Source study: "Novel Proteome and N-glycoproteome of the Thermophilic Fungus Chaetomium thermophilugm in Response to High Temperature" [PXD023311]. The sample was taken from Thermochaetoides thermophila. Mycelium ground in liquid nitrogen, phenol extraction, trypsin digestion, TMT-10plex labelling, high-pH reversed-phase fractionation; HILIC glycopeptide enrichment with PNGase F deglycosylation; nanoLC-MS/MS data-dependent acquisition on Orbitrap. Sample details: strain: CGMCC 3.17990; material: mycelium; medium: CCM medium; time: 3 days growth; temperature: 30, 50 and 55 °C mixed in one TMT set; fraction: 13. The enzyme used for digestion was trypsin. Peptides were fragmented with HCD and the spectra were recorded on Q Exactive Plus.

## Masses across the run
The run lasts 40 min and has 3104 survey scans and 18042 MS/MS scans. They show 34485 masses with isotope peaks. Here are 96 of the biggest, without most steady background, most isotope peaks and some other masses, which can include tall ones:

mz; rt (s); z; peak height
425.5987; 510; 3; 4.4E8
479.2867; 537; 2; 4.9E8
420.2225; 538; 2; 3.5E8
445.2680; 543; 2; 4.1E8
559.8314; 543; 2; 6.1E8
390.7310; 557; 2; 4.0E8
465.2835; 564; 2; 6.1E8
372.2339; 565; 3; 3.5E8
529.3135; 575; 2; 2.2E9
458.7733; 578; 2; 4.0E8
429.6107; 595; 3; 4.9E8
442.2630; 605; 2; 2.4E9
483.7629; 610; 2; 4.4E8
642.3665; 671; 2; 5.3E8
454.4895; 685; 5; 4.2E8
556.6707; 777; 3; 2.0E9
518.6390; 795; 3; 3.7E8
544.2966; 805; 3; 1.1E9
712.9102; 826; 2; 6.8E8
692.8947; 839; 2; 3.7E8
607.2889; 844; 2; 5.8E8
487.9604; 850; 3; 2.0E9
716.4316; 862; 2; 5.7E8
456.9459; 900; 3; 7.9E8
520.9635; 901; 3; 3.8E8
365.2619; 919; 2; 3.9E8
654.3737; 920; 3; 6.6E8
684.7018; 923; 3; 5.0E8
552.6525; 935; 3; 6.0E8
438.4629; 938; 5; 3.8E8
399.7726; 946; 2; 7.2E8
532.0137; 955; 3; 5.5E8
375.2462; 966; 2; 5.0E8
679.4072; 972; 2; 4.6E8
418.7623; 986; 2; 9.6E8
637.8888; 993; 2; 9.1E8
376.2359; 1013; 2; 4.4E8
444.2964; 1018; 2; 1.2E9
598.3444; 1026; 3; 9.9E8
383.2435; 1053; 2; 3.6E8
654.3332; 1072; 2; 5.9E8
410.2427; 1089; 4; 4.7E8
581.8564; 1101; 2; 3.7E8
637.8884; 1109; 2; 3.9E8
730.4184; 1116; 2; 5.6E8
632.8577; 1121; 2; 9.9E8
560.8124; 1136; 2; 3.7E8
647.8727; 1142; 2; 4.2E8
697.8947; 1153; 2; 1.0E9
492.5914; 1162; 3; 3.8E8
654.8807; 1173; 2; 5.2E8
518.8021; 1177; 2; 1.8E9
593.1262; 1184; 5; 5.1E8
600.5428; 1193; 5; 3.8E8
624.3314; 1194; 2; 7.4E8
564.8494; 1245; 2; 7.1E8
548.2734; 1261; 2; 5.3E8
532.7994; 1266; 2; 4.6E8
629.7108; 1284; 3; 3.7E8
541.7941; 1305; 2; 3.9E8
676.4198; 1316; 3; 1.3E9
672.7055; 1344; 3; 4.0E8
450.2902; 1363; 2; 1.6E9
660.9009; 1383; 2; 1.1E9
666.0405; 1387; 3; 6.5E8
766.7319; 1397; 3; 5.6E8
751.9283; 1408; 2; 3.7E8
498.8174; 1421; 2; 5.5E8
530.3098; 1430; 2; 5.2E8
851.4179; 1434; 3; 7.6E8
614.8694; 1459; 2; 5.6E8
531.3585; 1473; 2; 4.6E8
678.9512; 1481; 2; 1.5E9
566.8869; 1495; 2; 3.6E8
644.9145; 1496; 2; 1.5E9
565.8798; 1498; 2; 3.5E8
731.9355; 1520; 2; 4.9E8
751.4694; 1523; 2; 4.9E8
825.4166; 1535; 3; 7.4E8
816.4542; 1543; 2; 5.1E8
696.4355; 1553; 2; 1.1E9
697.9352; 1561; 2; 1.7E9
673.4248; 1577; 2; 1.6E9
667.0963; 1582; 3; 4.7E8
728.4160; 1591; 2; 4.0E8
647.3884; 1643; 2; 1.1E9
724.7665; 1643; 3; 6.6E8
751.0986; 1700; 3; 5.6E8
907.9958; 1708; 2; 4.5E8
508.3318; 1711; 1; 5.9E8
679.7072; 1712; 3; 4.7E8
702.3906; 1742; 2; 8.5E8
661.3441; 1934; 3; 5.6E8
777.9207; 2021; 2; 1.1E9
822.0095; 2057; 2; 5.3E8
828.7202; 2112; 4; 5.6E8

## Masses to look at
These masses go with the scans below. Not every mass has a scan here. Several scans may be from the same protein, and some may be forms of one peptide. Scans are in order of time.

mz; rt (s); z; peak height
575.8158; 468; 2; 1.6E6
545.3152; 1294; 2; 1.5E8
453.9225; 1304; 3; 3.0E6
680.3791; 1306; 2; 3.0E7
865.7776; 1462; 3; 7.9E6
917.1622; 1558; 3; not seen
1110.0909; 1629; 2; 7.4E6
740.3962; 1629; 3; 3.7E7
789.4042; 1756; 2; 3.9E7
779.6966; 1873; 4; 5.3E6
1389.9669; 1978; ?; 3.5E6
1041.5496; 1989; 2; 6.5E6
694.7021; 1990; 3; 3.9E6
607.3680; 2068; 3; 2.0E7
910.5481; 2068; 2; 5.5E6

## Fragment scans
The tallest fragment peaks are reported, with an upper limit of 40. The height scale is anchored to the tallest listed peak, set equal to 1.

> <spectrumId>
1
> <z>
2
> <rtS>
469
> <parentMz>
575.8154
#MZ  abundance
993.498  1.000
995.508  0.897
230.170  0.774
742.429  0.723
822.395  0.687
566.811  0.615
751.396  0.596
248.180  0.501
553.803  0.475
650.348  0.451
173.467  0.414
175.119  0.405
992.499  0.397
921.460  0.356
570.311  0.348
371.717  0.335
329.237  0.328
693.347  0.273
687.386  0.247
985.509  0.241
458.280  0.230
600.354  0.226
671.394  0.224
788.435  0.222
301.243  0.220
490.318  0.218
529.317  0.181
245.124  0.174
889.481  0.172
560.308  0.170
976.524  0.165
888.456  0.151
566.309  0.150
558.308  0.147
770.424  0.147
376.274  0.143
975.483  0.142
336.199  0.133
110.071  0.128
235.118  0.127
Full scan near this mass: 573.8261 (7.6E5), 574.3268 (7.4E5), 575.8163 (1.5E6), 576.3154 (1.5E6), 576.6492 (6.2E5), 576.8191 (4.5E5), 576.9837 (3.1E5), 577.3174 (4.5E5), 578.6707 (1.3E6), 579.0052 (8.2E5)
Best candidate: [+229.1629]-VEAASTTSR
Certainty: secure, 99%
Labelled peaks:
- y_1+, 175.119
- tag ion, 230.170
- y_2-NH3+, 245.124
- a_1+, 301.243
- b_1+, 329.237
- b_2+, 458.280
- b_3+, 529.317
- precursor-H2O++, 566.811
- b_4+, 600.354
- b_5+, 687.386
- y_7+, 693.347
- b_6-H2O+, 770.424
- b_6+, 788.435
- y_8+, 822.395
- b_7+, 889.481

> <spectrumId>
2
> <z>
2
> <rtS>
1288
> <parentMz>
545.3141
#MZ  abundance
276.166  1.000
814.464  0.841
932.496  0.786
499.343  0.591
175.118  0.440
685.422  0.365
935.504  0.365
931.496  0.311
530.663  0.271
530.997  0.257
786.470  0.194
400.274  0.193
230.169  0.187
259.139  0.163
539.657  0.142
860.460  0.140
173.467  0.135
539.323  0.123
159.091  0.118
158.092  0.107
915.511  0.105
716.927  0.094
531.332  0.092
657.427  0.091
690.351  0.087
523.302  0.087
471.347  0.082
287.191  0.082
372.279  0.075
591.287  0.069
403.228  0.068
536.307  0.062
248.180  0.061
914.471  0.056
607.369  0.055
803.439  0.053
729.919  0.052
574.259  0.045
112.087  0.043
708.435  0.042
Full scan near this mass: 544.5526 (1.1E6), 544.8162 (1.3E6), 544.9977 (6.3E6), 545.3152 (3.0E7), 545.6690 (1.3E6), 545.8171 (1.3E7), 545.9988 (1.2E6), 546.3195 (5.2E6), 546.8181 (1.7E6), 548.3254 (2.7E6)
Best candidate: [+229.1629]-GLVWETR
Certainty: secure, 99%
Labelled peaks:
- R-NH3 immonium, 112.087
- y_1-NH3+, 158.092
- W immonium, 159.091
- y_1+, 175.118
- tag ion, 230.169
- y_2-NH3+, 259.139
- y_2+, 276.166
- b_1+, 287.191
- a_2+, 372.279
- b_2+, 400.274
- a_3+, 471.347
- b_3+, 499.343
- precursor-H2O++, 536.307
- y_4-NH3+, 574.259
- y_4+, 591.287
- a_4+, 657.427
- b_4+, 685.422
- y_5+, 690.351
- a_5+, 786.470
- y_6+, 803.439
- b_5+, 814.464
- b_6+, 915.511

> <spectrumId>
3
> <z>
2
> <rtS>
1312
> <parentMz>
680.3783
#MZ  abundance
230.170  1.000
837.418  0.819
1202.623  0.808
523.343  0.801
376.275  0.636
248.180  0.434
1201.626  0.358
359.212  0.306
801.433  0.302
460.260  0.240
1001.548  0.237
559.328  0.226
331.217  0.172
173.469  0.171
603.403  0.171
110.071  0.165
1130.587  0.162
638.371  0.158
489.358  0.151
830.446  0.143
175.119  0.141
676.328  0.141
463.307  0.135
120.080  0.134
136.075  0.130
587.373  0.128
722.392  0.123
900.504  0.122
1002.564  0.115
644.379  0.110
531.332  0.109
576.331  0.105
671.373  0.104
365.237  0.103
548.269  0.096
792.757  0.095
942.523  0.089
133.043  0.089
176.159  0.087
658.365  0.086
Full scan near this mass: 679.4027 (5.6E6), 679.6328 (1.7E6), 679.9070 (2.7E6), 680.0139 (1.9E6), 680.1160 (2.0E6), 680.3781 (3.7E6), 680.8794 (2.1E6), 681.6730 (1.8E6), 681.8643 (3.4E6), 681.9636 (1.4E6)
Best candidate: [+229.1629]-ETVYDFK[+229.1629]
Certainty: secure, 99%
Labelled peaks:
- F immonium, 120.080
- Y immonium, 136.075
- tag ion, 230.170
- a_1+, 331.217
- b_1+, 359.212
- y_1+, 376.275
- b_2+, 460.260
- y_2+, 523.343
- a_3+, 531.332
- b_3+, 559.328
- y_3+, 638.371
- precursor-H2O++, 671.373
- b_4+, 722.392
- y_4+, 801.433
- b_5+, 837.418
- y_5+, 900.504
- y_6+, 1001.548

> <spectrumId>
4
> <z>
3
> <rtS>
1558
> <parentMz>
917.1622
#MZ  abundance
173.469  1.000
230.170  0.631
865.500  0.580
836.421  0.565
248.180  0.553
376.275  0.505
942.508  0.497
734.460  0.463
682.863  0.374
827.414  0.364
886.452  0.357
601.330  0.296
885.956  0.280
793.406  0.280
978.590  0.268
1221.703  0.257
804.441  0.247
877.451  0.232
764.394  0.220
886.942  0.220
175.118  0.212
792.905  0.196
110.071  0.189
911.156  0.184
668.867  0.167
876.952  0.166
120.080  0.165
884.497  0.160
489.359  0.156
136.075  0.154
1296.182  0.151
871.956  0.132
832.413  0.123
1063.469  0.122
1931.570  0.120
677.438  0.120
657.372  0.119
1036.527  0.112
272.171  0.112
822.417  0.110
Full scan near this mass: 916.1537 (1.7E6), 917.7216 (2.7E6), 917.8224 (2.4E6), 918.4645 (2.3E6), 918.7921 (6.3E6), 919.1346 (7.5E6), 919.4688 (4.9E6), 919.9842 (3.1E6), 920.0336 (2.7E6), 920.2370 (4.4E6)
Best candidate: [+229.1629]-N[+0.9840]GK[+229.1629]QEANYYGSVIMGSTIK[+229.1629] with an M+1 precursor
Certainty: favoured, 80%
Lower-ranked matches: [+229.1629]-NGK[+229.1629]QEAN[+0.9840]YYGSVIMGSTIK[+229.1629] with an M+1 precursor, outside chance, 10%
Labelled peaks for the leading candidate:
- Y immonium, 136.075
- tag ion, 230.170
- y_1+, 376.275
- y_2+, 489.359
- b_7++, 601.330
- y_4+, 677.438
- b_8++, 682.863
- y_5+, 734.460
- b_9++, 764.394
- b_10++, 792.905
- b_10++ iso1, 793.406
- b_11-H2O++, 827.414
- b_11++, 836.421
- y_6+, 865.500
- b_12-H2O++, 876.952
- b_12-H2O++ iso1, 877.451
- b_12++, 885.956
- b_12++ iso1, 886.452
- precursor-NH3+++, 911.156
- y_7+, 978.590
- b_15++, 1036.527
- y_10+, 1221.703

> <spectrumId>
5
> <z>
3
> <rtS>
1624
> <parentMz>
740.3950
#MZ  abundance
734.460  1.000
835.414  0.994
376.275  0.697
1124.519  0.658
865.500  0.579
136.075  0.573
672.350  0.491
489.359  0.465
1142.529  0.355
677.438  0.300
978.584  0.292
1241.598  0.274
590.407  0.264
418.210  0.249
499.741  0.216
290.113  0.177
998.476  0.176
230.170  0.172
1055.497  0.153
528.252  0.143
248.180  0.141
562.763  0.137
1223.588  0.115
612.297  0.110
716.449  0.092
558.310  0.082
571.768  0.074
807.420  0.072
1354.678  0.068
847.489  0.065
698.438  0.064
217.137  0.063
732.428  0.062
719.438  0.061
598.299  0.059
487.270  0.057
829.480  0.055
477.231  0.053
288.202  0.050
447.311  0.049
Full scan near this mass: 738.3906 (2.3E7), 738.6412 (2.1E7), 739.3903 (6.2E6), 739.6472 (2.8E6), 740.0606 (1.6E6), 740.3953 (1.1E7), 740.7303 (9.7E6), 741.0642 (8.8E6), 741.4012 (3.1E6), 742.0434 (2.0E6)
Best candidate: [+229.1629]-QEANYYGSVIMGSTIK[+229.1629]
Certainty: secure, 99%
Labelled peaks:
- Y immonium, 136.075
- tag ion, 230.170
- y_1+, 376.275
- b_2+, 487.270
- y_2+, 489.359
- b_3+, 558.310
- y_3+, 590.407
- b_4+, 672.350
- y_4+, 677.438
- y_5-H2O+, 716.449
- y_5+, 734.460
- a_5+, 807.420
- b_5+, 835.414
- y_6-H2O+, 847.489
- y_6+, 865.500
- y_7+, 978.584
- b_6+, 998.476
- b_7+, 1055.497
- b_8-H2O+, 1124.519
- b_8+, 1142.529
- b_9-H2O+, 1223.588
- b_9+, 1241.598
- b_10+, 1354.678

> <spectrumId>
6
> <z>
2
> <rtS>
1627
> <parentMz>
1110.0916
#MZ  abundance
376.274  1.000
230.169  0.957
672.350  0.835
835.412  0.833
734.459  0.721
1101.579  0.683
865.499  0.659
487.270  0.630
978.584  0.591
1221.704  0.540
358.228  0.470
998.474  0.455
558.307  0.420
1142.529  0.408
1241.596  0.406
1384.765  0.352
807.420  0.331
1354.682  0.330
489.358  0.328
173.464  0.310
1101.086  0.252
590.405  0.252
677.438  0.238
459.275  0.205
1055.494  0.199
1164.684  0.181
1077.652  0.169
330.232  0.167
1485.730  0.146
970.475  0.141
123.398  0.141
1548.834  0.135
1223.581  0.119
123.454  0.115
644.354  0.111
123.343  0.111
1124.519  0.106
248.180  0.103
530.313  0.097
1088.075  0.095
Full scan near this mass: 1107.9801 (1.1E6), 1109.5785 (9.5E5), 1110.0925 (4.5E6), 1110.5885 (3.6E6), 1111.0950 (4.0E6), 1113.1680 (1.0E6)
Same neutral mass as scan 5, in a different charge state and at about the same time. Recurring here: that scan's b_10+, y_1+, y_2+, y_3+, y_4+, y_5+, y_6+ and y_7+.
Best candidate: [+229.1629]-QEANYYGSVIMGSTIK[+229.1629]
Certainty: secure, 99%
Labelled peaks:
- tag ion, 230.169
- a_1+, 330.232
- b_1+, 358.228
- y_1+, 376.274
- a_2+, 459.275
- b_2+, 487.270
- y_2+, 489.358
- a_3+, 530.313
- b_3+, 558.307
- y_3+, 590.405
- a_4+, 644.354
- b_4+, 672.350
- y_4+, 677.438
- y_5+, 734.459
- a_5+, 807.420
- b_5+, 835.412
- y_6+, 865.499
- a_6+, 970.475
- y_7+, 978.584
- b_6+, 998.474
- b_7+, 1055.494
- y_8+, 1077.652
- precursor-H2O++, 1101.086
- precursor-NH3++, 1101.579
- b_8-H2O+, 1124.519
- b_8+, 1142.529
- y_9+, 1164.684
- y_10+, 1221.704
- b_9-H2O+, 1223.581
- b_9+, 1241.596
- b_10+, 1354.682
- y_11+, 1384.765
- b_11+, 1485.730

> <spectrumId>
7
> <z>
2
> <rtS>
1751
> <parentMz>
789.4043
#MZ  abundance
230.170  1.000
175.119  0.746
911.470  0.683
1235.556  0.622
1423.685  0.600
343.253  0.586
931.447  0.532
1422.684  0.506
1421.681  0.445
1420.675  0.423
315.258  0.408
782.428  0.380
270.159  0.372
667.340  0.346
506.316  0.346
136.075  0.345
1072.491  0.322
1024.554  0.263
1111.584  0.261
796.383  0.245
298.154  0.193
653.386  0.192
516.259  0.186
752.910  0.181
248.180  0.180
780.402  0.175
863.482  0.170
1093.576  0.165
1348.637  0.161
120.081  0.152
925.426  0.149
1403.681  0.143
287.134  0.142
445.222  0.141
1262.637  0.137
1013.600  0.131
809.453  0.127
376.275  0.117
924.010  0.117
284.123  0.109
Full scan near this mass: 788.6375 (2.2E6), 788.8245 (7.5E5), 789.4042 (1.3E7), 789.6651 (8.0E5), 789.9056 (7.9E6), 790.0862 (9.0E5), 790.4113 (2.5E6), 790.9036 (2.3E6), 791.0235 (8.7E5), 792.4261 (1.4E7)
Best candidate: [+229.1629]-LYFEELSYER
Certainty: secure, 99%
Labelled peaks:
- F immonium, 120.081
- Y immonium, 136.075
- y_1+, 175.119
- tag ion, 230.170
- y_2-NH3+, 287.134
- a_1+, 315.258
- b_1+, 343.253
- b_2+, 506.316
- b_3+, 653.386
- y_5+, 667.340
- precursor-H2O++, 780.402
- b_4+, 782.428
- y_6+, 796.383
- b_5+, 911.470
- y_7+, 925.426
- b_6+, 1024.554
- y_8+, 1072.491
- b_7-H2O+, 1093.576
- b_7+, 1111.584
- y_9+, 1235.556
- b_9+, 1403.681

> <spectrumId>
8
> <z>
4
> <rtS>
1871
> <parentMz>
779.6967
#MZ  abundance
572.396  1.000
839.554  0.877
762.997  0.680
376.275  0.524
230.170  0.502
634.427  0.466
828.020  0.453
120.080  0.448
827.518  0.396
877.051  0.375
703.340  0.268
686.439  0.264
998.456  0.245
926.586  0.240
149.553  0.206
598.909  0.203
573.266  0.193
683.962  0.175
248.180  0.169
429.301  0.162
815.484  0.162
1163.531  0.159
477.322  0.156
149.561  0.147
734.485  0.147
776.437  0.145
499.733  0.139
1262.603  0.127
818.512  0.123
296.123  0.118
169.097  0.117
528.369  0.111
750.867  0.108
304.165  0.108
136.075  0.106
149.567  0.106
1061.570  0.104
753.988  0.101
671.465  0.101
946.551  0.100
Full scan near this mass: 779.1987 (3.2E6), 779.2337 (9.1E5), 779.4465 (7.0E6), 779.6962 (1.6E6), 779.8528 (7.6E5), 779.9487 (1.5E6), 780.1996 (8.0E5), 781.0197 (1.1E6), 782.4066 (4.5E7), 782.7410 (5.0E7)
Best candidate: not identified

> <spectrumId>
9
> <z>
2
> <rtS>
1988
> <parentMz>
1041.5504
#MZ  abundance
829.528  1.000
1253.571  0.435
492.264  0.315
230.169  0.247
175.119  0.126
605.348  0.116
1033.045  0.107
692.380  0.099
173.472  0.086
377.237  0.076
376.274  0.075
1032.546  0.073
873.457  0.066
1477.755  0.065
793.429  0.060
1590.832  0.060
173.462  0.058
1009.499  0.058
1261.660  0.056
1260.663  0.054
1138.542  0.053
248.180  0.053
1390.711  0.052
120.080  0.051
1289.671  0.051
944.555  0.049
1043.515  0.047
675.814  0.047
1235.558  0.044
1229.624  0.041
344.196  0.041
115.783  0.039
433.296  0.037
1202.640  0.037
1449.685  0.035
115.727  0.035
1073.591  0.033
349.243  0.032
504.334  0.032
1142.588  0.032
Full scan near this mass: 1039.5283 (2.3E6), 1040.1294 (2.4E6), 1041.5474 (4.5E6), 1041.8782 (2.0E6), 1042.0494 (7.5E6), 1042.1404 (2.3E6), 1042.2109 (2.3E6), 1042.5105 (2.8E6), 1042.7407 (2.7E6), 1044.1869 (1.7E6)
Best candidate: [+229.1629]-FDLSTSEEDPVFIVVR
Certainty: secure, 99%
Labelled peaks:
- F immonium, 120.080
- y_1+, 175.119
- tag ion, 230.169
- int. PVF, 344.196
- a_1+, 349.243
- b_1+, 377.237
- b_2+, 492.264
- b_3+, 605.348
- b_4+, 692.380
- b_5+, 793.429
- y_7+, 829.528
- y_8+, 944.555
- b_7+, 1009.499
- precursor-H2O++, 1032.546
- precursor-NH3++, 1033.045
- y_9+, 1073.591
- b_8+, 1138.542
- y_10+, 1202.640
- b_9-H2O+, 1235.558
- b_9+, 1253.571
- y_11+, 1289.671
- y_12+, 1390.711
- b_11+, 1449.685
- y_13+, 1477.755
- y_14+, 1590.832

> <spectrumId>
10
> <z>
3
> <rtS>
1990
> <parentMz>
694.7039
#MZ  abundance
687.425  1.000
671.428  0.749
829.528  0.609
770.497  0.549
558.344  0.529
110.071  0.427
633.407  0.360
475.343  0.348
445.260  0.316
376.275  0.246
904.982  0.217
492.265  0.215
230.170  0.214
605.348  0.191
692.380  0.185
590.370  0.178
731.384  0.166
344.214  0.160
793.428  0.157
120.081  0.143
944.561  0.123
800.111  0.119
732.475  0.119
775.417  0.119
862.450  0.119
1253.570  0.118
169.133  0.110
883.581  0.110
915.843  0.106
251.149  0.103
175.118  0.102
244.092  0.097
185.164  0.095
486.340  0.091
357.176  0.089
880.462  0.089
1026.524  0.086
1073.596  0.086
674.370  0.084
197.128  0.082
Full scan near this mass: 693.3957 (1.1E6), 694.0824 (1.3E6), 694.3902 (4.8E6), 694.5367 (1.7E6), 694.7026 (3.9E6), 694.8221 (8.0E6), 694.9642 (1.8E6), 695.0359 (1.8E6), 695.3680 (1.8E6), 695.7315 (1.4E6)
Same neutral mass as scan 9, in a different charge state and at about the same time. Recurring here: scan 9's b_3+, b_4+, b_5+, b_9+, y_1+, y_7+, y_8+ and y_9+.
Best candidate: [+229.1629]-FDLSTSEEDPVFIVVR
Certainty: secure, 99%
Labelled peaks:
- F immonium, 120.081
- y_1+, 175.118
- tag ion, 230.170
- y_4+, 486.340
- b_2+, 492.265
- b_3+, 605.348
- y_5+, 633.407
- b_4-H2O+, 674.370
- b_4+, 692.380
- y_6+, 732.475
- b_5-H2O+, 775.417
- b_5+, 793.428
- y_7+, 829.528
- b_6-H2O+, 862.450
- b_6+, 880.462
- y_8+, 944.561
- y_9+, 1073.596
- b_9+, 1253.570

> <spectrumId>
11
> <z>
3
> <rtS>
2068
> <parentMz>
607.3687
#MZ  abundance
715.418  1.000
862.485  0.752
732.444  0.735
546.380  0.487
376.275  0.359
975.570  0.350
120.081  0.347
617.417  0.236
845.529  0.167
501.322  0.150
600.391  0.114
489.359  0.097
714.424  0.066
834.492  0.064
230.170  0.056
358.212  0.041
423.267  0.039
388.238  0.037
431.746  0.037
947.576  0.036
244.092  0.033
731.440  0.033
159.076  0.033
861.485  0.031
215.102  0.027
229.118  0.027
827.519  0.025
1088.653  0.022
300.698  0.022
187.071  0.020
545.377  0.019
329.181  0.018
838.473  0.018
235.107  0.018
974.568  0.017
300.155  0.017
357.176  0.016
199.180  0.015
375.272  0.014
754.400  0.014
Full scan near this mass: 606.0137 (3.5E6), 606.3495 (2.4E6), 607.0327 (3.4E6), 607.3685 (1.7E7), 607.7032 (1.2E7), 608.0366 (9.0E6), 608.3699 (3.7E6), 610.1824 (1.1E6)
Best candidate: [+229.1629]-SALVDFLIN[+0.9840]AGIK[+229.1629]
Certainty: secure, 99%
Labelled peaks:
- F immonium, 120.081
- int. N[+0.9840]A-CO, 159.076
- int. N[+0.9840]A, 187.071
- int. VD, 215.102
- int. IN[+0.9840], 229.118
- tag ion, 230.170
- int. N[+0.9840]AG, 244.092
- int. IN[+0.9840]A, 300.155
- y_4-NH3++, 300.698
- int. IN[+0.9840]AG, 357.176
- y_5-NH3++, 358.212
- y_1+, 376.275
- b_2+, 388.238
- y_6++, 423.267
- y_2+, 489.359
- b_3+, 501.322
- y_3+, 546.380
- b_4+, 600.391
- y_4+, 617.417
- b_5+, 715.418
- y_5+, 732.444
- a_6+, 834.492
- y_6+, 845.529
- b_6+, 862.485
- a_7+, 947.576
- b_7+, 975.570
- b_8+, 1088.653

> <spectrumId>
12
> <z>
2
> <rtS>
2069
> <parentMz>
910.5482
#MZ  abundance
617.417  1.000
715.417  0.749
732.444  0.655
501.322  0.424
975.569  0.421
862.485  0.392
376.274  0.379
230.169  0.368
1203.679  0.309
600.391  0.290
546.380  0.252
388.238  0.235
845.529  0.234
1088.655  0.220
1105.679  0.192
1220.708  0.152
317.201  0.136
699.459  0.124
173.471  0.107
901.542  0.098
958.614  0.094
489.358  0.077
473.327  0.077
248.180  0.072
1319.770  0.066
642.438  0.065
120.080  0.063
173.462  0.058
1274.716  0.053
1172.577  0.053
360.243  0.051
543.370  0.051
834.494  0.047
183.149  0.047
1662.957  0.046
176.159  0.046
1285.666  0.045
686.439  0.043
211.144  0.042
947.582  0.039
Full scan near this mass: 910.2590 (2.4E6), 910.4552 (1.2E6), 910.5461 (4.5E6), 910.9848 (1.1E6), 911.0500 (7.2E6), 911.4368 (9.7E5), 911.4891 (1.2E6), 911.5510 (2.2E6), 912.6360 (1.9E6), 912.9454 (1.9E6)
The same neutral mass as scan 11, in a different charge state and at about the same time. Shared peaks include scan 11's b_7+, b_8+, y_1+, y_2+, y_3+, y_4+, y_5+ and y_6+.
Best candidate: [+229.1629]-SALVDFLIN[+0.9840]AGIK[+229.1629]
Certainty: secure, 99%
Labelled peaks:
- F immonium, 120.080
- tag ion, 230.169
- b_1+, 317.201
- a_2+, 360.243
- y_1+, 376.274
- b_2+, 388.238
- a_3+, 473.327
- y_2+, 489.358
- b_3+, 501.322
- y_3+, 546.380
- b_4+, 600.391
- y_4+, 617.417
- b_5+, 715.417
- y_5+, 732.444
- a_6+, 834.494
- y_6+, 845.529
- b_6+, 862.485
- precursor-H2O++, 901.542
- y_7+, 958.614
- b_7+, 975.569
- b_8+, 1088.655
- y_8+, 1105.679
- b_9+, 1203.679
- y_9+, 1220.708
- b_10+, 1274.716
- y_10+, 1319.770

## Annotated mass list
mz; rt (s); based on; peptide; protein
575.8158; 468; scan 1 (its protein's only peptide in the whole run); [+229.1629]-VEAASTTSR; HMG box domain-containing protein (G0SBJ4) (rests on one peptide)
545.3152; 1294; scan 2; [+229.1629]-GLVWETR; inositol-3-phosphate synthase (G0SDP4)
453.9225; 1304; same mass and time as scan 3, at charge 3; [+229.1629]-ETVYDFK[+229.1629]; inositol-3-phosphate synthase (G0SDP4)
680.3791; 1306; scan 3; [+229.1629]-ETVYDFK[+229.1629]; inositol-3-phosphate synthase (G0SDP4)
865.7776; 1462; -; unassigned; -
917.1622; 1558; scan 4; [+229.1629]-N[+0.9840]GK[+229.1629]QEANYYGSVIMGSTIK[+229.1629] with an M+1 precursor (uncertain); inositol-3-phosphate synthase (G0SDP4)
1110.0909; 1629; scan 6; [+229.1629]-QEANYYGSVIMGSTIK[+229.1629]; inositol-3-phosphate synthase (G0SDP4)
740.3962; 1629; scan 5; [+229.1629]-QEANYYGSVIMGSTIK[+229.1629]; inositol-3-phosphate synthase (G0SDP4)
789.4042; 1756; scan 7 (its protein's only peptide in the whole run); [+229.1629]-LYFEELSYER; Carbamoyl phosphate synthase arginine-specific large chain, mitochondrial (G0S0B3) (rests on one peptide)
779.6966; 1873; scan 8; unassigned; -
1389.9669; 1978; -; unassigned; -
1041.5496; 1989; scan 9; [+229.1629]-FDLSTSEEDPVFIVVR; Eukaryotic translation initiation factor 3 subunit D (G0RZN4)
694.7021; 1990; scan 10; [+229.1629]-FDLSTSEEDPVFIVVR; Eukaryotic translation initiation factor 3 subunit D (G0RZN4)
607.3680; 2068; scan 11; [+229.1629]-SALVDFLIN[+0.9840]AGIK[+229.1629]; inositol-3-phosphate synthase (G0SDP4)
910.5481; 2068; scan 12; [+229.1629]-SALVDFLIN[+0.9840]AGIK[+229.1629]; inositol-3-phosphate synthase (G0SDP4)

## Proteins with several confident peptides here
- Scans 2, 3, 4, 5, 6, 11 and 12: 5 peptides of inositol-3-phosphate synthase (CTHT_0052500, G0SDP4, Chaetomium thermophilum). These scans cover residues 80-86, 119-144 and 352-364 of its 552 residues.